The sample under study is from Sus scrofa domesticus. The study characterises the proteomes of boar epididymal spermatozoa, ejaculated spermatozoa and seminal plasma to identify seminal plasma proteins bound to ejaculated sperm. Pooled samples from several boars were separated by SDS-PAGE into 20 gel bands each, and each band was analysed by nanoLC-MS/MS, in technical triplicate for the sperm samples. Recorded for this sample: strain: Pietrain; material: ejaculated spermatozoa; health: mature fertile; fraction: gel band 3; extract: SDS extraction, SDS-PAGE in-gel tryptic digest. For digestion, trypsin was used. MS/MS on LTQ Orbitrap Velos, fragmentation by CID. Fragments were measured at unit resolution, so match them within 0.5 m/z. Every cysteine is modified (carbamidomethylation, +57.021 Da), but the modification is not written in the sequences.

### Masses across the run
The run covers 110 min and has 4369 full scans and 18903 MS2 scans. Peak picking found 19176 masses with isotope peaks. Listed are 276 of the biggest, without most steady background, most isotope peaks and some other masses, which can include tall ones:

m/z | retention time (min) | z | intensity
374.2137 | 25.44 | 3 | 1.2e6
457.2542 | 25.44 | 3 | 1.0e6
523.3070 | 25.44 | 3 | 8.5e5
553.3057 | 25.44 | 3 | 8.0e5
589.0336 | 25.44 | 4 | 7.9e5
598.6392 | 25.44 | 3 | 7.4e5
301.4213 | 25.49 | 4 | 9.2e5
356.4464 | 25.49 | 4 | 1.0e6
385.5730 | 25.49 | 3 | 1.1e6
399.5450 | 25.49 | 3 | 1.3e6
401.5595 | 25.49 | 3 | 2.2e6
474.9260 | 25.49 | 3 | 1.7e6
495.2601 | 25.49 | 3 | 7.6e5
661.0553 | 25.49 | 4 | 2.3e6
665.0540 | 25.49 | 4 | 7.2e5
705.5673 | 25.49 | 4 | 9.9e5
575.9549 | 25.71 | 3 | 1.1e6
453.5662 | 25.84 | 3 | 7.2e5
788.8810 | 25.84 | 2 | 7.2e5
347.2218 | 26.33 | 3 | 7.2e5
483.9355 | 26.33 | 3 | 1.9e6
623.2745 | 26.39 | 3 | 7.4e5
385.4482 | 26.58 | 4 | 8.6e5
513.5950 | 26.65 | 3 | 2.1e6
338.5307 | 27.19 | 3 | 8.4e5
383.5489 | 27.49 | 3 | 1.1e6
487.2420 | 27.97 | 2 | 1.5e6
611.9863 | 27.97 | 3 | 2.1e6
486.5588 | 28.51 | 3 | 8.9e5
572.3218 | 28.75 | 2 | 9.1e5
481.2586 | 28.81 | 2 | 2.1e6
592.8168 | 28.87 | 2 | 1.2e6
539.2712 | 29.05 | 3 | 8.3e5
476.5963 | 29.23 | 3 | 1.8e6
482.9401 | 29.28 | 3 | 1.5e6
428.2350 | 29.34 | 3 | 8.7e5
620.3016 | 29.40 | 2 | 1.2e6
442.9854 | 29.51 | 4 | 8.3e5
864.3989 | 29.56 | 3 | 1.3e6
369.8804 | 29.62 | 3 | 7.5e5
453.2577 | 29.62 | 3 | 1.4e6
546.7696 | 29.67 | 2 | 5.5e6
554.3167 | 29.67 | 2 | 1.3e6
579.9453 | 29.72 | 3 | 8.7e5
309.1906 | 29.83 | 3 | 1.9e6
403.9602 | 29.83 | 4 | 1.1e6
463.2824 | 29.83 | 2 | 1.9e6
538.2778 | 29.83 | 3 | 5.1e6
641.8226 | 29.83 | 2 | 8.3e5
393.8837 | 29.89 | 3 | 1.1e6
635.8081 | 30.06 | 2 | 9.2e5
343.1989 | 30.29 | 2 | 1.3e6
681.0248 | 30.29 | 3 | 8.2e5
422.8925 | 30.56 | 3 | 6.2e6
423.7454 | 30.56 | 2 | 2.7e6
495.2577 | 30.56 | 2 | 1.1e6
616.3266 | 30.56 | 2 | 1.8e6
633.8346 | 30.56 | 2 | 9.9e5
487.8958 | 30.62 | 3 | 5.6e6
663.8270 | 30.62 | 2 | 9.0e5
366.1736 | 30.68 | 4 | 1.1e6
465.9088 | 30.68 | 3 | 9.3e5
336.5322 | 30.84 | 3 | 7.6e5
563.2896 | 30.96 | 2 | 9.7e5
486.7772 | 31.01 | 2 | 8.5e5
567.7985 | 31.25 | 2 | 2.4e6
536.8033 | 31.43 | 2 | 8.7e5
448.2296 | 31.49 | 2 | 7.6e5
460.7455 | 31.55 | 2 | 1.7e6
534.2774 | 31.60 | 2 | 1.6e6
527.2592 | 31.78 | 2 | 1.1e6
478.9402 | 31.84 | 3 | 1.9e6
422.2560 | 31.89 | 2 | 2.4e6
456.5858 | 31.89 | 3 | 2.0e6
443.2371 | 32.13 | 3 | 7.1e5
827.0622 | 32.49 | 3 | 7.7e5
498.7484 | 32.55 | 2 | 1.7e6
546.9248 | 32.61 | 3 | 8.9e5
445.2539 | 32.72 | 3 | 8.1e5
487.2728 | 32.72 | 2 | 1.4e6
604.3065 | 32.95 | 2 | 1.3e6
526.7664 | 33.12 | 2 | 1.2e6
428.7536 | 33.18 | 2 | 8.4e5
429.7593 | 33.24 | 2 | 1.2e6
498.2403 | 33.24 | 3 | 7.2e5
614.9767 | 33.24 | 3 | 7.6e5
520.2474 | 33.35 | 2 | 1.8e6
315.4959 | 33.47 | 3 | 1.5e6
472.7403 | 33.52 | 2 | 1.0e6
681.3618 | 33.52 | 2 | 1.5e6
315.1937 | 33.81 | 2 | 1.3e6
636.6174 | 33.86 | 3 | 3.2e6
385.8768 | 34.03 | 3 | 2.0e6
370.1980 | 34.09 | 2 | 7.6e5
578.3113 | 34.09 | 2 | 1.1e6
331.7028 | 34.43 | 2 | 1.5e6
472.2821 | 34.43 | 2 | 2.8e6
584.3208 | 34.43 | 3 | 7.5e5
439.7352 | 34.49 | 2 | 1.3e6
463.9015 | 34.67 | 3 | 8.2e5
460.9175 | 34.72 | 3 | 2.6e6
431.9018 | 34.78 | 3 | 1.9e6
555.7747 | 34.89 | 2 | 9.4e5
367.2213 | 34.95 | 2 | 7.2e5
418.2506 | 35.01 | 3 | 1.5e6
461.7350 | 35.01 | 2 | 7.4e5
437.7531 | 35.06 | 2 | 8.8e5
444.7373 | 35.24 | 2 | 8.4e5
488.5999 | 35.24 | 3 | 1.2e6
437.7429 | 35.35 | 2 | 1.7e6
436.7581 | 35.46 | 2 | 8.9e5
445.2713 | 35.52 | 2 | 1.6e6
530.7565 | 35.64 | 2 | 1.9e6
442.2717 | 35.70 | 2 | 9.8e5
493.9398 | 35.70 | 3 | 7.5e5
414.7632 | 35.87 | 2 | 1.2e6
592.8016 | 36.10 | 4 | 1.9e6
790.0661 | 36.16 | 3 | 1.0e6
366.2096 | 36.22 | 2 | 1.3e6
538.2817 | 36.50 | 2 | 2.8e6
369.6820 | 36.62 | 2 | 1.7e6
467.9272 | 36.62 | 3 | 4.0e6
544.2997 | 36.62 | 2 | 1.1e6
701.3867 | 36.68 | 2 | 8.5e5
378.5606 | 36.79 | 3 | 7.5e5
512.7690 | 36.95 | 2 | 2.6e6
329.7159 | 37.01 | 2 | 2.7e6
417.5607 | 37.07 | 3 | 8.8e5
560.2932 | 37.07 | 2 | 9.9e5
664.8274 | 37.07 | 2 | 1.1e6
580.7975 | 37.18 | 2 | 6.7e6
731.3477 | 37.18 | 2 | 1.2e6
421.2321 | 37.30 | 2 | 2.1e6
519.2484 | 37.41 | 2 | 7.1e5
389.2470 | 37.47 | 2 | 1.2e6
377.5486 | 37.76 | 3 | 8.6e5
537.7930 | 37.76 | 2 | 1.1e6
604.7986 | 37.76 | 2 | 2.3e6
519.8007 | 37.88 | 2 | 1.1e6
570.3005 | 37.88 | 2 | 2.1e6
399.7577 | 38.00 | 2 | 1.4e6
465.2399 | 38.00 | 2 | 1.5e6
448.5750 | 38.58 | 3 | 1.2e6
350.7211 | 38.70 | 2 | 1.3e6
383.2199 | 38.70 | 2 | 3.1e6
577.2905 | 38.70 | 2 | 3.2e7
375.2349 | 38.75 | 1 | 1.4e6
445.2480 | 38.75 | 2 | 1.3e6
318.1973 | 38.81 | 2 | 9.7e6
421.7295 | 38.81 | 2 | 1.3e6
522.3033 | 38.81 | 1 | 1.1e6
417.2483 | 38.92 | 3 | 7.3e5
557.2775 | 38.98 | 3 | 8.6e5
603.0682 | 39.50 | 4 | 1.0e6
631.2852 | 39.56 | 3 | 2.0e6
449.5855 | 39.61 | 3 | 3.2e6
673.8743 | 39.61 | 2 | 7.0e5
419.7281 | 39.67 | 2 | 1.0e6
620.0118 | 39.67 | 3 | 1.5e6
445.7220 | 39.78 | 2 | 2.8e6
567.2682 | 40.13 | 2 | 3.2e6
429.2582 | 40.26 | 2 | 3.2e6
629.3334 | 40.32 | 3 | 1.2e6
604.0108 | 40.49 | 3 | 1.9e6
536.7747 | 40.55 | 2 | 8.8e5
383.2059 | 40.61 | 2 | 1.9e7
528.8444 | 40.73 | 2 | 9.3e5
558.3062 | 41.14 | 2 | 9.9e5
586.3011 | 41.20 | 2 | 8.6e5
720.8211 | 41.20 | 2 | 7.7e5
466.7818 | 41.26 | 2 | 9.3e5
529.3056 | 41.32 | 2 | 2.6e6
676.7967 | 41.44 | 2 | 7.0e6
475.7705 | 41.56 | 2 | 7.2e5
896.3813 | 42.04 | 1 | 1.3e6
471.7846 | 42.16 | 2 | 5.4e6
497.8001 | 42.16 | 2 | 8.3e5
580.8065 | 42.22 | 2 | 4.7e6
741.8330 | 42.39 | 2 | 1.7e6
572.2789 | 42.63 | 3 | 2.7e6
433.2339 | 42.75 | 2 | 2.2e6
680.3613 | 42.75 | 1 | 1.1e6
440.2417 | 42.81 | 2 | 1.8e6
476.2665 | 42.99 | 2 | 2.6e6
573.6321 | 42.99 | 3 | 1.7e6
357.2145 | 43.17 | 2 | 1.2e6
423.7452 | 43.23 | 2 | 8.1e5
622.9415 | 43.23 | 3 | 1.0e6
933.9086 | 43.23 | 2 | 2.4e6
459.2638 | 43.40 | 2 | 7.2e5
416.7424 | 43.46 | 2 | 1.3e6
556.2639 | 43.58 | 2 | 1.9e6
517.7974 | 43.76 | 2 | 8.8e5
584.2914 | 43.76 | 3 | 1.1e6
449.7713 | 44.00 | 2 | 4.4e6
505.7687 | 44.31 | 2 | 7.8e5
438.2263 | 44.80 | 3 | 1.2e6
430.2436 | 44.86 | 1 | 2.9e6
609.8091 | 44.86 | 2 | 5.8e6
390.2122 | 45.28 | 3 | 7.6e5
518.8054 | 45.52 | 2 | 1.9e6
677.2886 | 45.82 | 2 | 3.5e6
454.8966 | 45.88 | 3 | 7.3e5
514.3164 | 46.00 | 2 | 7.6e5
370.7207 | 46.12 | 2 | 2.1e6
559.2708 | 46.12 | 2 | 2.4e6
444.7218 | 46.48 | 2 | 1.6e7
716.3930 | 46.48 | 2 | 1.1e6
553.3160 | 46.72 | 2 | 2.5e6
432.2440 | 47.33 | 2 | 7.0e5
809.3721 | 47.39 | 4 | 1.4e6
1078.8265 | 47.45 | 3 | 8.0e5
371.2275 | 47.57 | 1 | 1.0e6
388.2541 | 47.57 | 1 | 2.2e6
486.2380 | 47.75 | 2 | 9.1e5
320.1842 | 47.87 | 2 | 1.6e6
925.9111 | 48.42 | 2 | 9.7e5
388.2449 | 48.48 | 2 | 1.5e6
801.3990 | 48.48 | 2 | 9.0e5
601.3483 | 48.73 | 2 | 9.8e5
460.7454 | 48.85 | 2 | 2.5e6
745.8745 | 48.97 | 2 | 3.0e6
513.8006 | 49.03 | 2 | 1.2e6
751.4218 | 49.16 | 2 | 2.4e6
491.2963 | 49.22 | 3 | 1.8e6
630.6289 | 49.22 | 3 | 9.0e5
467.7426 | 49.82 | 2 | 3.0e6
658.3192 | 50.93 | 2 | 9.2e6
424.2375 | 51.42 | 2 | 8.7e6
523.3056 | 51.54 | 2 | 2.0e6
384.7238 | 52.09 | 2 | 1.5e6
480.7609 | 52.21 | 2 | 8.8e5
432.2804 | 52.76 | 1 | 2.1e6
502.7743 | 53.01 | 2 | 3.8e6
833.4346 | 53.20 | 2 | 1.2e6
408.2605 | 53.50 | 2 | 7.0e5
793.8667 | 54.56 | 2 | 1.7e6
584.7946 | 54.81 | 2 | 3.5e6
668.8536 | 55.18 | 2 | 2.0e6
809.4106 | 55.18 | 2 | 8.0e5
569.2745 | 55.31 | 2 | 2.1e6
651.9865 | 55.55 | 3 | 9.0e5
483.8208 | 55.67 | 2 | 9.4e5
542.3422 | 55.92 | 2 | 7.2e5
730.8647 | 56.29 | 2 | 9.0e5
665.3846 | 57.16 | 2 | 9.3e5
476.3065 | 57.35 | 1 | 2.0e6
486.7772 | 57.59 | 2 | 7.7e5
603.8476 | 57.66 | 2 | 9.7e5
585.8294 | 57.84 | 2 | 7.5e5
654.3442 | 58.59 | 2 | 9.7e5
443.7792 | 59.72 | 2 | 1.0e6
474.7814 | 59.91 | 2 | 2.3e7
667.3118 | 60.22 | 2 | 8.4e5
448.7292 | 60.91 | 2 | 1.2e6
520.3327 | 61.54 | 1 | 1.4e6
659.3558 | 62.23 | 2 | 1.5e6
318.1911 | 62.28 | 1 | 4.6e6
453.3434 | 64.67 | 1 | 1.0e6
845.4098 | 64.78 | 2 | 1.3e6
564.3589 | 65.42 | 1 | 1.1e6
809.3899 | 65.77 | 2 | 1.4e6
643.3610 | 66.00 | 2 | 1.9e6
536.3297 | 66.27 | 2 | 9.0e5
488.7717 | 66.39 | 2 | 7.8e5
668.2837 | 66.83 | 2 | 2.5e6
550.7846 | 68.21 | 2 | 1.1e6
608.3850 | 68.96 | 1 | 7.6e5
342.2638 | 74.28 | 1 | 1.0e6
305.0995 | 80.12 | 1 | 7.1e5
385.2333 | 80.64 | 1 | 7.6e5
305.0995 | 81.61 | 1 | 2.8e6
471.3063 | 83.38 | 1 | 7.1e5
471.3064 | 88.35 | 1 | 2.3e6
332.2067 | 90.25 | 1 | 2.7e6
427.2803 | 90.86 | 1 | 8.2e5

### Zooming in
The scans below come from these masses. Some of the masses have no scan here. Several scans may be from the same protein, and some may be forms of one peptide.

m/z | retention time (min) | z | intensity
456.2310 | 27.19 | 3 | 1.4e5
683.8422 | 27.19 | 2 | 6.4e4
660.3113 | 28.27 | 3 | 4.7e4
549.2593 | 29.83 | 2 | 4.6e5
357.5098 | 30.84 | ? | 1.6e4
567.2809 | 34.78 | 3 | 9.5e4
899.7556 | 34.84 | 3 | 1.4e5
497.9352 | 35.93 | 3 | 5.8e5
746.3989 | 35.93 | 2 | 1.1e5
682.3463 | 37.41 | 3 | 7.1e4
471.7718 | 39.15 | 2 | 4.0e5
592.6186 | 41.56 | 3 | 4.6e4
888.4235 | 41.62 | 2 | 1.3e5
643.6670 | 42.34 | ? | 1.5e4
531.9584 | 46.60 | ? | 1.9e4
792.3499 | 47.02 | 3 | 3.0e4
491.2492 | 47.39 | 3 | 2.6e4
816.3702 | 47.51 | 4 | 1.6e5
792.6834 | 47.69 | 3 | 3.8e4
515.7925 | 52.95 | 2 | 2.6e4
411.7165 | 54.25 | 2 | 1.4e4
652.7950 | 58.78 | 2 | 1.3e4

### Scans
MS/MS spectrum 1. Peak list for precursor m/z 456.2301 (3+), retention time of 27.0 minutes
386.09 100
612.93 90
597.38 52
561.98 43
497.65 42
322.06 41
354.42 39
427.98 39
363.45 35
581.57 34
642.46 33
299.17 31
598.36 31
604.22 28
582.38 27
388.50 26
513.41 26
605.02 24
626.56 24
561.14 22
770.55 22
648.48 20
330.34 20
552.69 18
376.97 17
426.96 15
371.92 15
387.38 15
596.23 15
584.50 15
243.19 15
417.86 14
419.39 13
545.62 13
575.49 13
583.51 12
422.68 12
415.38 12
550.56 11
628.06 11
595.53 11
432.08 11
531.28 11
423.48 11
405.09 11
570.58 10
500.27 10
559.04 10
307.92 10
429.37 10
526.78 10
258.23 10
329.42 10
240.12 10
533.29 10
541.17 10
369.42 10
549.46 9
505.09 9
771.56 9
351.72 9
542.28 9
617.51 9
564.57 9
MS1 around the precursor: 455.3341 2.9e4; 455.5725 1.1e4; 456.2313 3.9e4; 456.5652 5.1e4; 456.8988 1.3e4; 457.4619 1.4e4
Interpretation: AAKELEQFQM(+15.99)R
Match confidence: 0.98
Assigned peaks: b(6)++ or y(2)+ (322.06) | y(5)++ (363.45) | b(7)++ (386.09) | y(6)++ (427.98) | b(5)+ (513.41) | y(4)+ (597.38) | y(9)++ (612.93) | b(6)+ (642.46) | y(10)++ (648.48) | b(7)+ (770.55) | b(7)+ isotope (771.56)

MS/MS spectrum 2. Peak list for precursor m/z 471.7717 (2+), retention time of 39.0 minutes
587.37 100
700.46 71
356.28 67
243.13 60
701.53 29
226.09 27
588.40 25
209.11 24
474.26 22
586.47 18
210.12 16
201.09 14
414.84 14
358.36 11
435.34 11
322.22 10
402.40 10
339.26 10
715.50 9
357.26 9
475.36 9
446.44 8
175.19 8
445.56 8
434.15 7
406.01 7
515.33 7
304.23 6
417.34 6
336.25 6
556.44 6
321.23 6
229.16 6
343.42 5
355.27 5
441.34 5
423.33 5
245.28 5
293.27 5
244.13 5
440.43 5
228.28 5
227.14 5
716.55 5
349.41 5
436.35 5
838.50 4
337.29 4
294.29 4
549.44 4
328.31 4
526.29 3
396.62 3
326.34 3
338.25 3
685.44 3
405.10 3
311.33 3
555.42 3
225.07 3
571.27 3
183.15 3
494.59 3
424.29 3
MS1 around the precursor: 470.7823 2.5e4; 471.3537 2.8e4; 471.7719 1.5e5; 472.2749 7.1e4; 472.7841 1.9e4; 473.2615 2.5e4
Interpretation: NQILGLER
Match confidence: 0.99
Assigned peaks: y(1)+ (175.19) | b(2)-H2O+ (225.07) | b(2)-NH3+ (226.09) | b(2)+ (243.13) | y(2)+ (304.23) | a(3)+ (328.31) | b(3)-NH3+ (339.26) | b(3)+ (356.28) | b(3)+ isotope (357.26) | y(7)++ (414.84) | y(3)+ (417.34) | a(4)+ (441.34) | y(4)+ (474.26) | y(4)+ isotope (475.36) | b(5)+ (526.29) | y(5)+ (587.37) | y(5)+ isotope (588.40) | y(6)+ (700.46) | y(6)+ isotope (701.53)

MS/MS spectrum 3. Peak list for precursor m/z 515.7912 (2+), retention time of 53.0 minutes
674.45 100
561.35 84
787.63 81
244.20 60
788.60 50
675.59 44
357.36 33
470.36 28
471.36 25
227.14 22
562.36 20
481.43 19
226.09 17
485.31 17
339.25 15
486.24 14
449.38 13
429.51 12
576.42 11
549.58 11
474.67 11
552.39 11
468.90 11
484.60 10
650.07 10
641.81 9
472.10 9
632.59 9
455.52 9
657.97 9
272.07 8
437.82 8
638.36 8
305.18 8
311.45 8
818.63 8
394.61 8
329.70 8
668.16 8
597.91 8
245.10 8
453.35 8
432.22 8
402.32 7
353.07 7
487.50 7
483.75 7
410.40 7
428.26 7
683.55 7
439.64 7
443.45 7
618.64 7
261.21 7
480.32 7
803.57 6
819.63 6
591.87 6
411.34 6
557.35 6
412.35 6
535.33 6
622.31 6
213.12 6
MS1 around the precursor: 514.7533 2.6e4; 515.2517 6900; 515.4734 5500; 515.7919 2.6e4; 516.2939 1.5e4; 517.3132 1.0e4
Interpretation: DQLLSEVVK
Match confidence: 0.98
Assigned peaks: b(2)-H2O+ (226.09) | b(2)-NH3+ (227.14) | b(2)+ (244.20) | b(3)-H2O+ (339.25) | b(3)+ (357.36) | y(7)++ (394.61) | b(4)-NH3+ (453.35) | b(4)+ (470.36) | b(5)+ (557.35) | y(5)+ (561.35) | y(5)+ isotope (562.36) | y(6)+ (674.45) | y(6)+ isotope (675.59) | y(7)+ (787.63) | y(7)+ isotope (788.60)

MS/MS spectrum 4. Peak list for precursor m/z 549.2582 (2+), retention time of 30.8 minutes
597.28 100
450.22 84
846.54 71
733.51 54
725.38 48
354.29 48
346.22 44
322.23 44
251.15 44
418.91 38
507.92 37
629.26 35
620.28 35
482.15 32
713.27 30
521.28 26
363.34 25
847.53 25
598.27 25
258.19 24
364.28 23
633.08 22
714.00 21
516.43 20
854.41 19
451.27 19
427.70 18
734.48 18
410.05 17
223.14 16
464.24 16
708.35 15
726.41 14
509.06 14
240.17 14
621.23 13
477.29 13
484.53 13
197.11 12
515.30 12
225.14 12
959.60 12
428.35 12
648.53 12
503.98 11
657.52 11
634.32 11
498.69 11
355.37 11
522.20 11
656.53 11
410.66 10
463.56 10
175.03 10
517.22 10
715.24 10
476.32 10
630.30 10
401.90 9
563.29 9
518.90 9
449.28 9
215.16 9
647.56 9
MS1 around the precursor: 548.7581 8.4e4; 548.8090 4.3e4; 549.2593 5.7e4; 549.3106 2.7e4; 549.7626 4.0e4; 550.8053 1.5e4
Interpretation: ELEQFQM(+15.99)R picked at isotope +1
Match confidence: 0.99
Assigned peaks: y(1)+ (175.03) | a(2)+ (215.16) | b(2)-H2O+ (225.14) | y(2)+ (322.23) | y(5)++ (363.34) | y(6)++ (427.70) | y(3)+ (450.22) | y(3)+ isotope (451.27) | y(4)+ (597.28) | y(4)+ isotope (598.27) | y(5)-NH3+ (708.35) | y(5)+ (725.38) | y(5)+ isotope (726.41) | y(6)+ (854.41)

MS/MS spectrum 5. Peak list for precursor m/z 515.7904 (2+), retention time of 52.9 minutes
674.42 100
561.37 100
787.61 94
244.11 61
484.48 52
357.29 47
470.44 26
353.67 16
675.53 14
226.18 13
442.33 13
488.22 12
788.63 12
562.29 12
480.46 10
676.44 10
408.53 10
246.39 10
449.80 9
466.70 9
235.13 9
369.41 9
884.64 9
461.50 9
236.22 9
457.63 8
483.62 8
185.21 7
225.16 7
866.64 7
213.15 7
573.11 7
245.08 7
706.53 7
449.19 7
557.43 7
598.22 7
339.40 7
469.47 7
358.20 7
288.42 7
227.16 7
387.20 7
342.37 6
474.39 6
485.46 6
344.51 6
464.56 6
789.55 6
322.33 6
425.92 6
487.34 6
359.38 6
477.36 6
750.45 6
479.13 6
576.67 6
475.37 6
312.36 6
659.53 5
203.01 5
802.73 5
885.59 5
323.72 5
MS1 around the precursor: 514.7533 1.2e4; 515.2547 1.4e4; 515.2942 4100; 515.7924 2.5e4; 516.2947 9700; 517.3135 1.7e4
Same precursor as scan 3 and at about the same time. Shared peaks include that scan's b(2)+, b(3)+, b(4)+, b(5)+, y(5)+, y(6)+ and y(7)+.
Interpretation: DQLLSEVVK
Match confidence: 0.98
Assigned peaks: b(2)-H2O+ (226.18) | b(2)+ (244.11) | y(2)+ (246.39) | b(3)-H2O+ (339.40) | b(3)+ (357.29) | b(3)+ isotope (358.20) | a(4)+ (442.33) | b(4)+ (470.44) | y(4)+ (474.39) | b(5)+ (557.43) | y(5)+ (561.37) | y(5)+ isotope (562.29) | y(6)+ (674.42) | y(6)+ isotope (675.53) | y(7)+ (787.61) | y(7)+ isotope (788.63) | b(8)-H2O+ (866.64) | b(8)+ (884.64) | b(8)+ isotope (885.59)

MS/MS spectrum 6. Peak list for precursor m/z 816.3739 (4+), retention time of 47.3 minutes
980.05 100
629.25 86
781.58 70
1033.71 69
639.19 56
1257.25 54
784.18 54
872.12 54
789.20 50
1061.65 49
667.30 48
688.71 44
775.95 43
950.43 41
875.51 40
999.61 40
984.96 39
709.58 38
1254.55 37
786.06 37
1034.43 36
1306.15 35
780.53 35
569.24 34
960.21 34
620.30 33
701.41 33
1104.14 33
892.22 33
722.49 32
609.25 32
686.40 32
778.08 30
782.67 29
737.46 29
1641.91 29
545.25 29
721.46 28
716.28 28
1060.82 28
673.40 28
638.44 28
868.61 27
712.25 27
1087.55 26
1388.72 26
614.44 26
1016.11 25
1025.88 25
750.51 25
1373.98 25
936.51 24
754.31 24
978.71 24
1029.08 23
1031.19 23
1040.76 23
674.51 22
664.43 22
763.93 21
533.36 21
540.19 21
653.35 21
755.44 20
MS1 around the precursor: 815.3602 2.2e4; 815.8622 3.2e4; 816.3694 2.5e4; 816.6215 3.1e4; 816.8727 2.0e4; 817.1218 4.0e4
Interpretation: unknown

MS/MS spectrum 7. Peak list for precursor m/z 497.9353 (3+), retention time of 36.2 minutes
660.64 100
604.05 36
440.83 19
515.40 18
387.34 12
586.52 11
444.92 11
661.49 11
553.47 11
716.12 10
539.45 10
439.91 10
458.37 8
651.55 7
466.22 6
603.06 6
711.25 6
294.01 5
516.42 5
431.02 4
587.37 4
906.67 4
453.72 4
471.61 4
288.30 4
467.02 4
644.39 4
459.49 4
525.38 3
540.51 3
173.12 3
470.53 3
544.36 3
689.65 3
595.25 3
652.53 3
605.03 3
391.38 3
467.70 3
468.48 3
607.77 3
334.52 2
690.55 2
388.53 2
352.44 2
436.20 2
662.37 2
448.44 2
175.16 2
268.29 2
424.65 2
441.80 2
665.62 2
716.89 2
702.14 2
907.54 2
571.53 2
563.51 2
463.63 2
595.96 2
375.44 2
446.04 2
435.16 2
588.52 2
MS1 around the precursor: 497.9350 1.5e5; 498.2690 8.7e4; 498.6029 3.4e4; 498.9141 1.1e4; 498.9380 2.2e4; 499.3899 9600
Interpretation: ATIERDGYAQVLR
Match confidence: 0.99
Assigned peaks: b(2)+ (173.12) | y(1)+ (175.16) | b(3)-H2O+ (268.29) | y(2)+ (288.30) | y(3)+ (387.34) | y(3)+ isotope (388.53) | y(11)+++ (440.83) | b(8)-H2O++ (444.92) | y(4)+ (515.40) | y(4)+ isotope (516.42) | y(9)++ (539.45) | b(10)++ or b(5)-H2O+ (553.47) | y(5)+ (586.52) | y(5)+ isotope (587.37) | b(11)++ (603.06) | y(10)++ (604.05) | y(11)++ (660.64)

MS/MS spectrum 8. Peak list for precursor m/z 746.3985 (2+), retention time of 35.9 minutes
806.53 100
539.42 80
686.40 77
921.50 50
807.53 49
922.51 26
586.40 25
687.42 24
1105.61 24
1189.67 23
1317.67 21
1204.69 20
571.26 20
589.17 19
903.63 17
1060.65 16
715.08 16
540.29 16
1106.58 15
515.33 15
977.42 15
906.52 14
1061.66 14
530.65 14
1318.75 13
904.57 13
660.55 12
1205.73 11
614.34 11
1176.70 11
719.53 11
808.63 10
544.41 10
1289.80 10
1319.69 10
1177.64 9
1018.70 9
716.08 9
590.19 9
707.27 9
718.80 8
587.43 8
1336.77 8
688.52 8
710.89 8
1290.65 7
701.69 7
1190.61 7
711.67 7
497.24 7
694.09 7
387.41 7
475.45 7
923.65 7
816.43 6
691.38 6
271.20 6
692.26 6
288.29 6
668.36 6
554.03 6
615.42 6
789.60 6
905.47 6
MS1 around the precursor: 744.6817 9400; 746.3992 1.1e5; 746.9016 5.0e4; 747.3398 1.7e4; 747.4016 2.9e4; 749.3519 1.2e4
Same neutral mass as scan 7, in a different charge state and at about the same time. Shared peaks include that scan's y(2)+, y(3)+, y(4)+, y(5)+, y(9)++ and y(11)++.
Interpretation: ATIERDGYAQVLR
Match confidence: 0.99
Assigned peaks: y(2)-NH3+ (271.20) | y(2)+ (288.29) | y(3)+ (387.41) | y(4)+ (515.33) | y(9)++ (539.42) | b(5)+ (571.26) | y(5)+ (586.40) | y(5)+ isotope (587.43) | y(11)++ (660.55) | b(6)-H2O+ (668.36) | b(6)+ (686.40) | b(6)+ isotope (687.42) | y(12)++ (710.89) | y(7)-NH3+ (789.60) | y(7)+ (806.53) | y(7)+ isotope (807.53) | b(8)+ (906.52) | y(8)+ (921.50) | y(8)+ isotope (922.51) | b(9)+ (977.42) | b(10)+ (1105.61) | b(10)+ isotope (1106.58) | y(10)-NH3+ (1189.67) | y(10)-NH3+ isotope (1190.61) | b(11)+ (1204.69) | b(11)+ isotope (1205.73) | b(12)+ (1317.67) | b(12)+ isotope (1318.75) | y(11)+ (1319.69)

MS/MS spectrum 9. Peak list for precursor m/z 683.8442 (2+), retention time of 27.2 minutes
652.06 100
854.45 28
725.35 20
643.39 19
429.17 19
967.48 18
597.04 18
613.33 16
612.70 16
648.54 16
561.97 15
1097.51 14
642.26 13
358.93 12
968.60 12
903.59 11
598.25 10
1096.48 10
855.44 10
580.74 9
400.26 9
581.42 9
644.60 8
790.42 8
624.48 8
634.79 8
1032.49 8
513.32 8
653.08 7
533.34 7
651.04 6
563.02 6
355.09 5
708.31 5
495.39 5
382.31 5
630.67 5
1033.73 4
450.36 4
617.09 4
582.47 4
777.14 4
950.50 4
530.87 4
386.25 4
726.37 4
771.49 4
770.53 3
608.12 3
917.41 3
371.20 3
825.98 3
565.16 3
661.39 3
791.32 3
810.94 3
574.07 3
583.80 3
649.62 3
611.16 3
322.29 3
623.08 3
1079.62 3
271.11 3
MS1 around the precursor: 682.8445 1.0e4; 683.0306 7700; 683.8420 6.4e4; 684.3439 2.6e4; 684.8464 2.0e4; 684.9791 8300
The same neutral mass as scan 1, in a different charge state and at about the same time. Shared peaks include scan 1's b(5)+, b(6)+, b(7)+ and y(10)++.
Interpretation: AAKELEQFQM(+15.99)R
Match confidence: 0.99
Assigned peaks: b(3)+ (271.11) | y(2)+ (322.29) | b(4)-H2O+ (382.31) | b(4)+ (400.26) | b(5)-H2O+ (495.39) | b(5)+ (513.32) | b(10)++ (597.04) | b(6)+ (642.26) | y(10)++ (648.54) | y(5)-NH3+ (708.31) | y(5)+ (725.35) | y(5)+ isotope (726.37) | b(7)+ (770.53) | y(6)+ (854.45) | y(6)+ isotope (855.44) | b(8)+ (917.41) | y(7)-NH3+ (950.50) | y(7)+ (967.48) | y(7)+ isotope (968.60) | y(8)+ (1096.48)

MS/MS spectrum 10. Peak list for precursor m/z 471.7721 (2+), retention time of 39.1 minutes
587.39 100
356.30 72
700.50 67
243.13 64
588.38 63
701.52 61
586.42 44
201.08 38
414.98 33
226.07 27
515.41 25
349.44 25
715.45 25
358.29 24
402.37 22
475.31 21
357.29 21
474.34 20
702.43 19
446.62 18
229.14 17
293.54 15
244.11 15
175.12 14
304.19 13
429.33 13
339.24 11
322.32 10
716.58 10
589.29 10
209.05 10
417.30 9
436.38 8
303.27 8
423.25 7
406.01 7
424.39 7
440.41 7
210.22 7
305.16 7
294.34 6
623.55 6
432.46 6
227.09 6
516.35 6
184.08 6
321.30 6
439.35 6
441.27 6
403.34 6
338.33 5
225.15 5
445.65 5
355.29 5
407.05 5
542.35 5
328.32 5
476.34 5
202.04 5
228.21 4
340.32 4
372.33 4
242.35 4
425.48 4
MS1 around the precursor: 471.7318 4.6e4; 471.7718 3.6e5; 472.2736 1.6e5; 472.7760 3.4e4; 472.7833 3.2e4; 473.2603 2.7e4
Same precursor as scan 2 and at about the same time. Shared peaks include scan 2's b(3)+, y(1)+, y(2)+, y(3)+, y(4)+, y(5)+, y(6)+ and y(7)++.
Interpretation: NQILGLER
Match confidence: 0.99
Assigned peaks: y(1)+ (175.12) | b(2)-H2O+ (225.15) | b(2)-NH3+ (226.07) | b(2)+ (243.13) | y(2)+ (304.19) | a(3)+ (328.32) | b(3)-NH3+ (339.24) | b(3)+ (356.30) | b(3)+ isotope (357.29) | y(7)++ (414.98) | y(3)+ (417.30) | y(4)+ (474.34) | y(5)+ (587.39) | y(6)+ (700.50)

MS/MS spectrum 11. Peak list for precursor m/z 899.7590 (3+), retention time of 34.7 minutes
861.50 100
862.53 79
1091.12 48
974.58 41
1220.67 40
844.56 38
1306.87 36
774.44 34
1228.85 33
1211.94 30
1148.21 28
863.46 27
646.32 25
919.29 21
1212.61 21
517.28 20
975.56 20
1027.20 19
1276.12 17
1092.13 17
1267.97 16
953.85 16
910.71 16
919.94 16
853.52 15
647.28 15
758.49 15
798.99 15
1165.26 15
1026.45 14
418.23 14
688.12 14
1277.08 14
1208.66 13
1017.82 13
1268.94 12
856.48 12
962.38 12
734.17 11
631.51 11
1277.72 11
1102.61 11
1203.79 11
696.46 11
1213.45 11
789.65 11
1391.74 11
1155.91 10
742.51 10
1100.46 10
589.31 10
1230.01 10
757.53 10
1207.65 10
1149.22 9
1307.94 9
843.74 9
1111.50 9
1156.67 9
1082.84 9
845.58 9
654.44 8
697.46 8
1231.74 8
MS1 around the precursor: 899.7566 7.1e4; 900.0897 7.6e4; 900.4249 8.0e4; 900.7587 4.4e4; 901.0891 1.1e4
Interpretation: LQQENEQHSLVCEQLSQENQQK
Match confidence: 0.99
Assigned peaks: y(4)+ (517.28) | y(5)+ (646.32) | y(11)++ (696.46) | b(6)+ (742.51) | y(6)+ (774.44) | b(14)-H2O++ or b(7)-NH3+ (853.52) | y(7)+ (861.50) | b(15)++ (919.29) | y(8)+ (974.58) | y(8)+ isotope (975.56) | b(17)++ (1026.45) | b(18)++ (1091.12) | y(9)+ (1102.61) | b(19)++ (1148.21) | b(10)+ (1207.65) | y(20)++ (1228.85) | y(10)+ (1231.74) | b(21)++ (1276.12) | b(11)+ (1306.87) | b(11)+ isotope (1307.94) | y(11)+ (1391.74)

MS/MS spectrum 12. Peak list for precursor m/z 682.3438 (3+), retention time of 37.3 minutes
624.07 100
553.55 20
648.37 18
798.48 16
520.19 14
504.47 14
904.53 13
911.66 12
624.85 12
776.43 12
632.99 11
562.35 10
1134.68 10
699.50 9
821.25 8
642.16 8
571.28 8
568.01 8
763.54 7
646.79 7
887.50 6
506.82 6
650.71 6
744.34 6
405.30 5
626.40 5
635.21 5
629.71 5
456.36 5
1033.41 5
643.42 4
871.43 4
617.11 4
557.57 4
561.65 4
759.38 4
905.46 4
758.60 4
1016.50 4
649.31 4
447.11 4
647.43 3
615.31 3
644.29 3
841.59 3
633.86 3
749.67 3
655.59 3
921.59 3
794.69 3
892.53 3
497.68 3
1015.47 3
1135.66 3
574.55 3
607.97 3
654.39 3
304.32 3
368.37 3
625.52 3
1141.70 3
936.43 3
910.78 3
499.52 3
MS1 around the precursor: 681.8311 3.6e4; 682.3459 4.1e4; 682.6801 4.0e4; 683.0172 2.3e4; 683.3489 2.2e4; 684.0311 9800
Interpretation: LRESLAQITEQQQDTER
Match confidence: 0.99
Assigned peaks: y(2)+ (304.32) | y(3)+ (405.30) | b(8)++ (456.36) | b(9)++ (506.82) | y(4)+ (520.19) | b(10)-H2O++ (562.35) | y(9)++ (568.01) | y(10)++ (624.07) | y(5)+ (648.37) | y(5)+ isotope (649.31) | b(12)++ (699.50) | y(6)-NH3+ (759.38) | b(13)++ (763.54) | y(6)+ (776.43) | b(7)+ (798.48) | b(14)++ (821.25) | y(7)-NH3+ (887.50) | y(7)+ (904.53) | y(7)+ isotope (905.46) | b(8)+ (911.66) | y(9)+ (1134.68) | y(9)+ isotope (1135.66) | b(10)+ (1141.70)

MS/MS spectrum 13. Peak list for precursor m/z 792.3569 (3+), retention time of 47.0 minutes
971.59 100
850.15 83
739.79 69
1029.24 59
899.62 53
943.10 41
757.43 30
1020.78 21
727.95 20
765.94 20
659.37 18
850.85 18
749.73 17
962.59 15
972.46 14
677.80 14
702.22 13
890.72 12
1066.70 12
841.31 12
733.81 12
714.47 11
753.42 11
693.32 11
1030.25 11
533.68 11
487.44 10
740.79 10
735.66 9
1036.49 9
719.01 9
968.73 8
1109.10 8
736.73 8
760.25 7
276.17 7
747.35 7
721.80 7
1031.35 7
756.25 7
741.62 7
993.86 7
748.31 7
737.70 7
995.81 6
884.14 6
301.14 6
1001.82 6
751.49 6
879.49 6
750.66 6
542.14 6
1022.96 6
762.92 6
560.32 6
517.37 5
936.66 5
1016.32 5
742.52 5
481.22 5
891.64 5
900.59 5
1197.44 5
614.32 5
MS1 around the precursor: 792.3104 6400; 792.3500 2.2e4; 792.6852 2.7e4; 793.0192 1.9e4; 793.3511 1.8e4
Interpretation: GTCN(+0.98)GSVDCEDITNHNILQAR
Match confidence: 0.60
Other contenders: GTCNGSVDCEDITNHNILQAR picked at isotope +1, probability 0.25
A deamidated peptide is hard to tell from a heavier isotope of the unmodified one.
Assigned peaks under the best match: y(4)+ (487.44) | b(7)-H2O+ (659.37) | y(6)+ (714.47) | y(19)+++ (739.79) | b(14)++ (762.92) | y(14)++ (850.15) | y(15)++ (899.62) | y(16)++ (943.10) | y(17)-H2O++ (962.59) | y(17)++ (971.59) | y(18)++ (1029.24) | y(9)+ (1066.70) | y(19)++ (1109.10)

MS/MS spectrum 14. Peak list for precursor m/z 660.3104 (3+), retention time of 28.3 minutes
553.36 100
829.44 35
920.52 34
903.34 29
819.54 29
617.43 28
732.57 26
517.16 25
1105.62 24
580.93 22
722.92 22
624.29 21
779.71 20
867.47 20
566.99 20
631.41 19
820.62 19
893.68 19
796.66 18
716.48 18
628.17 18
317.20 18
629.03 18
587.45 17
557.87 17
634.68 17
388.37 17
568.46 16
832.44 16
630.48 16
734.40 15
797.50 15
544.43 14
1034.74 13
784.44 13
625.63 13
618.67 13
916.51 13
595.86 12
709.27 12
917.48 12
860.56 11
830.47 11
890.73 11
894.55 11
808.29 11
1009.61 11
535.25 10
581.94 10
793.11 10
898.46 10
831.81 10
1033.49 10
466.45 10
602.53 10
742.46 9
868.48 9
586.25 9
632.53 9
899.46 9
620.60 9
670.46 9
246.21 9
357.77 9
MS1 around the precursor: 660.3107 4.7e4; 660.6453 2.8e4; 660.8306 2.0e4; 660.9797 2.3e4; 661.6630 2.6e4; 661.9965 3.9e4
Interpretation: KIEESEISEDSTNEAAAR
Match confidence: 0.99
Assigned peaks: y(2)+ (246.21) | y(3)+ (317.20) | y(4)+ (388.37) | b(10)++ (580.93) | b(5)+ (587.45) | y(6)+ (631.41) | b(6)+ (716.48) | y(8)+ (819.54) | y(8)+ isotope (820.62) | b(7)+ (829.44) | b(7)+ isotope (830.47) | b(16)++ (867.47) | b(8)-H2O+ (898.46) | b(17)++ (903.34) | b(8)+ (916.51)

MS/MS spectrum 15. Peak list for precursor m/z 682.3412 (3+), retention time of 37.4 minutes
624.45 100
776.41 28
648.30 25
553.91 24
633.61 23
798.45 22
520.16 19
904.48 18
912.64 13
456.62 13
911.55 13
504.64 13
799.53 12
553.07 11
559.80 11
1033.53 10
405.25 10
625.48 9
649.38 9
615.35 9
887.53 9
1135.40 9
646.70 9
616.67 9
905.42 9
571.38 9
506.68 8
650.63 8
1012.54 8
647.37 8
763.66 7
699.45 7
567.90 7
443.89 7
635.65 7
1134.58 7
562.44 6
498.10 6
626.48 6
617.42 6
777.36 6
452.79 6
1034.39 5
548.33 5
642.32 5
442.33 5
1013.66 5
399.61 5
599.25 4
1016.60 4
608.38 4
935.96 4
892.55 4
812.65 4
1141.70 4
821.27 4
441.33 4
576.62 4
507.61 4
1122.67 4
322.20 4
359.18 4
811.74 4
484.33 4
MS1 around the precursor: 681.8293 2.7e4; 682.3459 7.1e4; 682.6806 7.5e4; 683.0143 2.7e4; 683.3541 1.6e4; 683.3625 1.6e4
The same precursor as scan 12 and at about the same time. Recurring here: that scan's y(3)+, y(4)+, y(5)+, y(6)+, y(7)+, y(9)+, y(9)++ and y(10)++.
Interpretation: LRESLAQITEQQQDTER
Match confidence: 0.90
Assigned peaks: y(3)+ (405.25) | y(7)++ (452.79) | b(8)++ (456.62) | b(9)++ (506.68) | y(4)+ (520.16) | y(9)++ (567.90) | b(10)++ or a(5)+ (571.38) | y(10)-H2O++ (615.35) | y(10)++ (624.45) | y(5)+ (648.30) | y(5)+ isotope (649.38) | b(12)++ (699.45) | b(13)++ (763.66) | y(6)+ (776.41) | y(6)+ isotope (777.36) | b(7)+ (798.45) | b(7)+ isotope (799.53) | y(7)+ (904.48) | y(7)+ isotope (905.42) | b(8)+ (911.55) | b(16)++ (935.96) | b(9)+ (1012.54) | b(9)+ isotope (1013.66) | y(8)+ (1033.53) | y(8)+ isotope (1034.39) | y(9)+ (1134.58) | b(10)+ (1141.70)

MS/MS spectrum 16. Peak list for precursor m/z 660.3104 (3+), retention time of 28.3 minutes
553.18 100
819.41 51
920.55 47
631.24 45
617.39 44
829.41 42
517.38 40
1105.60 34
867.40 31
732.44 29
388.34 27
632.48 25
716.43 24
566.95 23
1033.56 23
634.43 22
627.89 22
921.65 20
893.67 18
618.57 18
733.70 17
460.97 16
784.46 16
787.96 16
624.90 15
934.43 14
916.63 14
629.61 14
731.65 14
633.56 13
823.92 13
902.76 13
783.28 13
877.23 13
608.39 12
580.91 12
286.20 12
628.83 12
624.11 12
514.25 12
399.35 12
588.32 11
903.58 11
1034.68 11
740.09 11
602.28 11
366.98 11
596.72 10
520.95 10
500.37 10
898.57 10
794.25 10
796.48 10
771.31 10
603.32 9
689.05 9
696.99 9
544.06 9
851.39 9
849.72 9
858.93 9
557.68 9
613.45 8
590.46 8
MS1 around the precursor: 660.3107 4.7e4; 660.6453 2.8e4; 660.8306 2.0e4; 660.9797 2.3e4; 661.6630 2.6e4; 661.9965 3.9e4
Same precursor as scan 14 and at about the same time. Recurring here: that scan's b(6)+, b(7)+, b(10)++, b(16)++, y(4)+, y(6)+ and y(8)+.
Interpretation: KIEESEISEDSTNEAAAR
Match confidence: 0.99
Assigned peaks: y(4)+ (388.34) | b(4)+ (500.37) | y(5)+ (517.38) | b(10)++ (580.91) | y(6)+ (631.24) | y(13)++ (696.99) | b(6)+ (716.43) | y(7)+ (732.44) | y(8)+ (819.41) | b(7)+ (829.41) | b(16)++ (867.40) | b(8)-H2O+ (898.57) | y(9)+ (934.43)

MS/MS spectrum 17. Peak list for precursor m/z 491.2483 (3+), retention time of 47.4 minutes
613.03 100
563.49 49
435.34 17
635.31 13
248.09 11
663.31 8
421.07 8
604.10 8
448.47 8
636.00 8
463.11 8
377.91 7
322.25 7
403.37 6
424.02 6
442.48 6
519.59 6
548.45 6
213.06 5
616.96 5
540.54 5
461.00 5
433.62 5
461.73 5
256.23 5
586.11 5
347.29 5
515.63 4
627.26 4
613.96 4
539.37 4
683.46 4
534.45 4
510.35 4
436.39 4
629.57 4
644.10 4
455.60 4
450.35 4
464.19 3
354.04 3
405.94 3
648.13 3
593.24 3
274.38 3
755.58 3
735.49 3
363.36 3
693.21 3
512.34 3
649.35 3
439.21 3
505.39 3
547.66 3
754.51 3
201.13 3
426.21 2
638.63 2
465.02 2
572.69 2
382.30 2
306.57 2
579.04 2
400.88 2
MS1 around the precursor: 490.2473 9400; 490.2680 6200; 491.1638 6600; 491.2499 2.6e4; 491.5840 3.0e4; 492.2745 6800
Interpretation: SCVGKYNDLLFR
Match confidence: 0.99
Assigned peaks: b(2)+ (248.09) | y(2)+ (322.25) | y(3)+ (435.34) | y(3)+ isotope (436.39) | y(4)+ (548.45) | y(9)++ (563.49) | y(10)++ (613.03) | y(5)+ (663.31)

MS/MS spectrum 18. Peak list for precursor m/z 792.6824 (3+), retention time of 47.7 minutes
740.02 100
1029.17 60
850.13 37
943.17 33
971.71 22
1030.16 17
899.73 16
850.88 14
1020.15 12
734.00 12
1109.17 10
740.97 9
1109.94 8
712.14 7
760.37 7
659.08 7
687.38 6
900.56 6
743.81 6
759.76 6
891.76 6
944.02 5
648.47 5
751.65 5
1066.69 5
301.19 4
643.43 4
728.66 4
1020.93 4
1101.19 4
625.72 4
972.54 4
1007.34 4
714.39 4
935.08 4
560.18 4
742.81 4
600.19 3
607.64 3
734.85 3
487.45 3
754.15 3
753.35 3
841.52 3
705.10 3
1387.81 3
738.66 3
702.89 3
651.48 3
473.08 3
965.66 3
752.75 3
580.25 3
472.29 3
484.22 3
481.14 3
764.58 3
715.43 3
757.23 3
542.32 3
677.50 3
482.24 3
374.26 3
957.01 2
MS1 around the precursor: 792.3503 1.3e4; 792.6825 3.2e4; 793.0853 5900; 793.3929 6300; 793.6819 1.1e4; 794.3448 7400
Interpretation: GTCN(+0.98)GSVDCEDITNHNILQAR picked at isotope +1
Match confidence: 0.85
Assigned peaks: y(3)+ (374.26) | y(4)+ (487.45) | b(6)-H2O+ (560.18) | y(6)+ (714.39) | y(19)-H2O+++ or y(19)-NH3+++ (734.00) | y(19)+++ (740.02) | y(14)++ (850.13) | y(15)++ (899.73) | y(16)++ (943.17) | y(8)+ (965.66) | y(17)++ (971.71) | y(18)-H2O++ (1020.15) | y(18)++ (1029.17) | y(9)+ (1066.69) | y(19)++ (1109.17)

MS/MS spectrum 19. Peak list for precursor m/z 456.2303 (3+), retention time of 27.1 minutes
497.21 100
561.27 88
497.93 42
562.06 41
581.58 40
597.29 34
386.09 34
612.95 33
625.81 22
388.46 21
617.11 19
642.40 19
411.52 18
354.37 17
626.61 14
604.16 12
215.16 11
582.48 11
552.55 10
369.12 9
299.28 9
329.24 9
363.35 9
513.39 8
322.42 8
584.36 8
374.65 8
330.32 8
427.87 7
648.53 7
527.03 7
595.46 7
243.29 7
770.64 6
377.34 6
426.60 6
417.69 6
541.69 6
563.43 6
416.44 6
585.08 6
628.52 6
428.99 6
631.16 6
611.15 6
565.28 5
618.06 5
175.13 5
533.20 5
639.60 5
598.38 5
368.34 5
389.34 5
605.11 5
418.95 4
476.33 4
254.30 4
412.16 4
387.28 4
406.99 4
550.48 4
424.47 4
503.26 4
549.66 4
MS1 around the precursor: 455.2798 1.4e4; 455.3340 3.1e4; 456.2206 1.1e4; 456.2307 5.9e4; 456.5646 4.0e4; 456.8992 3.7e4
The same precursor as scan 1 and at about the same time. The peaks in common include scan 1's b(5)+, b(6)+, b(7)++, y(4)+, y(5)++, y(6)++, y(9)++ and y(10)++.
Interpretation: AAKELEQFQM(+15.99)R
Match confidence: 0.95
Assigned peaks: y(1)+ (175.13) | a(3)+ (243.29) | y(4)++ (299.28) | y(5)++ (363.35) | b(7)++ (386.09) | y(6)++ (427.87) | b(5)+ (513.39) | y(4)+ (597.29) | y(4)+ isotope (598.38) | y(9)++ (612.95) | b(6)+ (642.40) | y(10)++ (648.53)

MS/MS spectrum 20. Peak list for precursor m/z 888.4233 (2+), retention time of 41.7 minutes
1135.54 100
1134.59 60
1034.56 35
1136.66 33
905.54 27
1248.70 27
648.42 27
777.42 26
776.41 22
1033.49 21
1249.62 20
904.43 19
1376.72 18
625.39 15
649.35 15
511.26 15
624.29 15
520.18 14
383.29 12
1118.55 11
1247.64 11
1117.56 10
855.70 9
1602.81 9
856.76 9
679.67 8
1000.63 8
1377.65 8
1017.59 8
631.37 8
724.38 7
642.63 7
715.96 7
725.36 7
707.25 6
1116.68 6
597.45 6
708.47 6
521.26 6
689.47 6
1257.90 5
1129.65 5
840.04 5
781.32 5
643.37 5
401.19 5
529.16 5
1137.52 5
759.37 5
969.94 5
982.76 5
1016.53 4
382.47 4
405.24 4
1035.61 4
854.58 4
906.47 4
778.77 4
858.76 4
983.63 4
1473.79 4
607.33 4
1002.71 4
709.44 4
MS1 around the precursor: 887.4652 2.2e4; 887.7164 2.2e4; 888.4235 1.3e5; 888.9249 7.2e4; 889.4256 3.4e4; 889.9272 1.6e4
Relative to scan 15, this peptide measures about 269.17 Da lighter. Recurring here: scan 15's y(3)+, y(4)+, y(5)+, y(6)+, y(7)+, y(8)+ and y(9)+. Moved by the same mass: that scan's b(7)+ to 529.16 (b(5)+ here).
Interpretation: ESLAQITEQQQDTER
Match confidence: 0.99
Assigned peaks: b(4)-H2O+ (383.29) | b(4)+ (401.19) | y(3)+ (405.24) | b(5)-H2O+ (511.26) | y(4)+ (520.18) | y(4)+ isotope (521.26) | b(5)+ (529.16) | b(6)-H2O+ or y(10)++ (624.29) | b(6)-NH3+ (625.39) | y(5)-NH3+ (631.37) | y(5)+ (648.42) | y(5)+ isotope (649.35) | y(6)-NH3+ (759.37) | y(6)+ (776.41) | b(8)-H2O+ (854.58) | y(7)+ (904.43) | b(9)+ (1000.63) | y(8)-NH3+ (1016.53) | y(8)+ (1033.49) | y(9)-H2O+ (1116.68) | y(9)-NH3+ (1117.56) | y(9)+ (1134.59) | y(10)+ (1247.64)

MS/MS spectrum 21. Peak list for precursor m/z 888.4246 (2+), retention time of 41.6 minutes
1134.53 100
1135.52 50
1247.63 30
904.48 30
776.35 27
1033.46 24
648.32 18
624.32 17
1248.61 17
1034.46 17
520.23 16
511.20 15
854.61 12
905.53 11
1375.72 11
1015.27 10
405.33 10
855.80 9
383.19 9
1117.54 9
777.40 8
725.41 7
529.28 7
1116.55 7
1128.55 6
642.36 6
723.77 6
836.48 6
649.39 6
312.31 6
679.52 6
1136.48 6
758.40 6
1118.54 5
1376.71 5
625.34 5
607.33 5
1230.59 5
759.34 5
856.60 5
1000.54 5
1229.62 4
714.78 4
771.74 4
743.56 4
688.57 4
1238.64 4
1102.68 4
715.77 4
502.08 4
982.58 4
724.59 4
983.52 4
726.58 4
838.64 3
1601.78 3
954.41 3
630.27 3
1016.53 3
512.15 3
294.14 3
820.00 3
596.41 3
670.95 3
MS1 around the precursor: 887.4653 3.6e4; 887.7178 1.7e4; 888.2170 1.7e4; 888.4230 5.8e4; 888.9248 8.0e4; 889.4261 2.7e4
The same precursor as scan 20 and at about the same time. The peaks in common include that scan's y(3)+, y(4)+, y(5)+, y(6)+, y(7)+, y(8)+, y(9)+ and y(10)+.
Interpretation: ESLAQITEQQQDTER
Match confidence: 0.99
Assigned peaks: b(3)-H2O+ (312.31) | b(4)-H2O+ (383.19) | y(3)+ (405.33) | b(5)-H2O+ (511.20) | b(5)-H2O+ isotope (512.15) | y(4)+ (520.23) | b(5)+ (529.28) | b(6)-H2O+ (624.32) | y(5)-H2O+ (630.27) | b(6)+ (642.36) | y(5)+ (648.32) | y(5)+ isotope (649.39) | y(11)++ (688.57) | y(12)++ (723.77) | b(7)-H2O+ (725.41) | b(7)-H2O+ isotope (726.58) | b(7)+ (743.56) | y(6)-H2O+ (758.40) | y(6)+ (776.35) | y(6)+ isotope (777.40) | y(7)+ (904.48) | y(7)+ isotope (905.53) | b(9)-H2O+ (982.58) | b(9)+ (1000.54) | y(8)-NH3+ (1016.53) | y(8)+ (1033.46) | y(8)+ isotope (1034.46) | y(9)-H2O+ (1116.55) | y(9)-NH3+ (1117.54) | y(9)-NH3+ isotope (1118.54) | b(10)+ (1128.55) | y(9)+ (1134.53) | y(9)+ isotope (1135.52) | y(10)-H2O+ (1229.62) | y(10)-NH3+ (1230.59) | b(11)-H2O+ (1238.64) | y(10)+ (1247.63) | y(10)+ isotope (1248.61) | y(11)+ (1375.72) | y(11)+ isotope (1376.71) | b(14)+ (1601.78)

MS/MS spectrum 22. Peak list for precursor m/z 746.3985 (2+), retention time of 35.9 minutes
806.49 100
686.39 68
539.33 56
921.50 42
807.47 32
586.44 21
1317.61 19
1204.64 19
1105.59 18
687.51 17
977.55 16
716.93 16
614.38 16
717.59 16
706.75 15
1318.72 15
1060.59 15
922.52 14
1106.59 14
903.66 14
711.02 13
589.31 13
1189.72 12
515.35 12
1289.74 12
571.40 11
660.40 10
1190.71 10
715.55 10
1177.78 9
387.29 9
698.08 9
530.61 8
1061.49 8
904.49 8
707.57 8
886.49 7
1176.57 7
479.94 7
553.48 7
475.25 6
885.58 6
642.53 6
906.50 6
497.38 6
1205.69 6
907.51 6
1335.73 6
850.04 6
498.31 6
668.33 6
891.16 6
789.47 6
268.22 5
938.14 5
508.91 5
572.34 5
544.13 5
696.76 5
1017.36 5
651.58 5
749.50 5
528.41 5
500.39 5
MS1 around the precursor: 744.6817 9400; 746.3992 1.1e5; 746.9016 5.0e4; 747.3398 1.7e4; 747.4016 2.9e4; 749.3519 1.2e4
Same precursor as scan 8 and at about the same time. Recurring here: that scan's y(3)+, y(4)+, y(5)+, y(7)+, y(8)+, y(9)++, y(11)++ and y(12)++.
Interpretation: ATIERDGYAQVLR
Match confidence: 0.99
Assigned peaks: b(3)-H2O+ (268.22) | y(3)+ (387.29) | y(4)-H2O+ (497.38) | y(4)+ (515.35) | y(9)++ (539.33) | b(5)+ (571.40) | b(5)+ isotope (572.34) | y(5)+ (586.44) | y(11)++ (660.40) | b(6)-H2O+ (668.33) | b(6)+ (686.39) | b(6)+ isotope (687.51) | y(12)++ (711.02) | y(6)+ (749.50) | y(7)-NH3+ (789.47) | y(7)+ (806.49) | y(7)+ isotope (807.47) | b(8)+ (906.50) | y(8)+ (921.50) | y(8)+ isotope (922.52) | b(9)+ (977.55) | y(9)-NH3+ (1060.59) | y(9)-NH3+ isotope (1061.49) | b(10)+ (1105.59) | b(10)+ isotope (1106.59) | a(11)+ (1176.57) | y(10)-NH3+ (1189.72) | y(10)-NH3+ isotope (1190.71) | b(11)+ (1204.64) | b(11)+ isotope (1205.69) | a(12)+ (1289.74) | b(12)+ (1317.61) | b(12)+ isotope (1318.72)

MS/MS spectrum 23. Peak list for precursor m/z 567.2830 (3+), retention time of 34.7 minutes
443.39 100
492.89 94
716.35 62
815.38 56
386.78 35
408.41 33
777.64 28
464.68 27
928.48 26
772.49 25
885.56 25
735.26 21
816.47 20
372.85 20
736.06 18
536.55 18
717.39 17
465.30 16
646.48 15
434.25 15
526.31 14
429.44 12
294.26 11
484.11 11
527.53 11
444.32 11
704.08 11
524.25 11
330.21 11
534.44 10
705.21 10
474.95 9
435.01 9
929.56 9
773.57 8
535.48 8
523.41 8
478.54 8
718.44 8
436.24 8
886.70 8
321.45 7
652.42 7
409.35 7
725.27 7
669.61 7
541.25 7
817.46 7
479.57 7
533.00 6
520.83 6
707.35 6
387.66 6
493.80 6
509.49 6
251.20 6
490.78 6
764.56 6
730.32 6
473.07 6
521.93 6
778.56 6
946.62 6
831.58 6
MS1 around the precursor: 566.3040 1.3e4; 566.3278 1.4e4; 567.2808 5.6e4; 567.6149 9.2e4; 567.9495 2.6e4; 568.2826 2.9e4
Interpretation: LHHSSPILVCM(+15.99)DFK
Match confidence: 0.99
Assigned peaks: b(2)+ (251.20) | y(2)+ (294.26) | b(6)++ (330.21) | b(7)++ (386.78) | y(6)++ (408.41) | b(8)++ (443.39) | y(7)++ (464.68) | y(12)+++ or b(9)-H2O++ (484.11) | b(9)++ (492.89) | b(11)++ (646.48) | b(12)++ (704.08) | y(5)+ (716.35) | y(5)+ isotope (717.39) | b(7)+ (772.49) | b(7)+ isotope (773.57) | b(13)++ (777.64) | y(6)+ (815.38) | y(6)+ isotope (816.47) | b(8)+ (885.56) | b(8)+ isotope (886.70) | y(7)+ (928.48) | y(7)+ isotope (929.56)

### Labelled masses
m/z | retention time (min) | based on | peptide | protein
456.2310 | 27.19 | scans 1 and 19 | AAKELEQFQM(+15.99)R | CFAP58
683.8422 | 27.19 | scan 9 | AAKELEQFQM(+15.99)R | CFAP58
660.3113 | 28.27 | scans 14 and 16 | KIEESEISEDSTNEAAAR | OXR1
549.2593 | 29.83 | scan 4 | ELEQFQM(+15.99)R picked at isotope +1 | CFAP58
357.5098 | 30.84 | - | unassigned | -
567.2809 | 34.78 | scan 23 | LHHSSPILVCM(+15.99)DFK | ZPBP2
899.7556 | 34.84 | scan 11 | LQQENEQHSLVCEQLSQENQQK | CFAP58
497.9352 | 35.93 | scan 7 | ATIERDGYAQVLR | ACO2
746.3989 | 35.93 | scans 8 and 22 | ATIERDGYAQVLR | ACO2
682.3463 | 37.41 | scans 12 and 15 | LRESLAQITEQQQDTER | CFAP58
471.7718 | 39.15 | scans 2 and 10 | NQILGLER | CFAP58
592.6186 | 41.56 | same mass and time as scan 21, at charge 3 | ESLAQITEQQQDTER | CFAP58
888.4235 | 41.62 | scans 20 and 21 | ESLAQITEQQQDTER | CFAP58
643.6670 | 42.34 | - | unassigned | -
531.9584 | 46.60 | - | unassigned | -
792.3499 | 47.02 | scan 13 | GTCN(+0.98)GSVDCEDITNHNILQAR (uncertain) | ZPBP2
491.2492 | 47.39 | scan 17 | SCVGKYNDLLFR | ZPBP2
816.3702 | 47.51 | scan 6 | unassigned | -
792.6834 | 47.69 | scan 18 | GTCN(+0.98)GSVDCEDITNHNILQAR picked at isotope +1 | ZPBP2
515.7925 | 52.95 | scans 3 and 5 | DQLLSEVVK | CFAP58
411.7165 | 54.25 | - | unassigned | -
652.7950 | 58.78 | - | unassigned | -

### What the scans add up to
- Scans 1, 2, 3, 4, 5, 9, 10, 11, 12, 15, 19, 20 and 21: 7 peptides of Cilia and flagella associated protein 58 (CFAP58, A0A8D0IEL4). These scans cover residues 163-188, 270-280, 284-305 and 356-363 of its 873 residues.
- Scans 13, 17, 18 and 23: 3 peptides of Zona pellucida binding protein 2 (ZPBP2, A0A8D0WSY1). These scans cover residues 45-58, 153-164 and 217-237 of its 326 residues.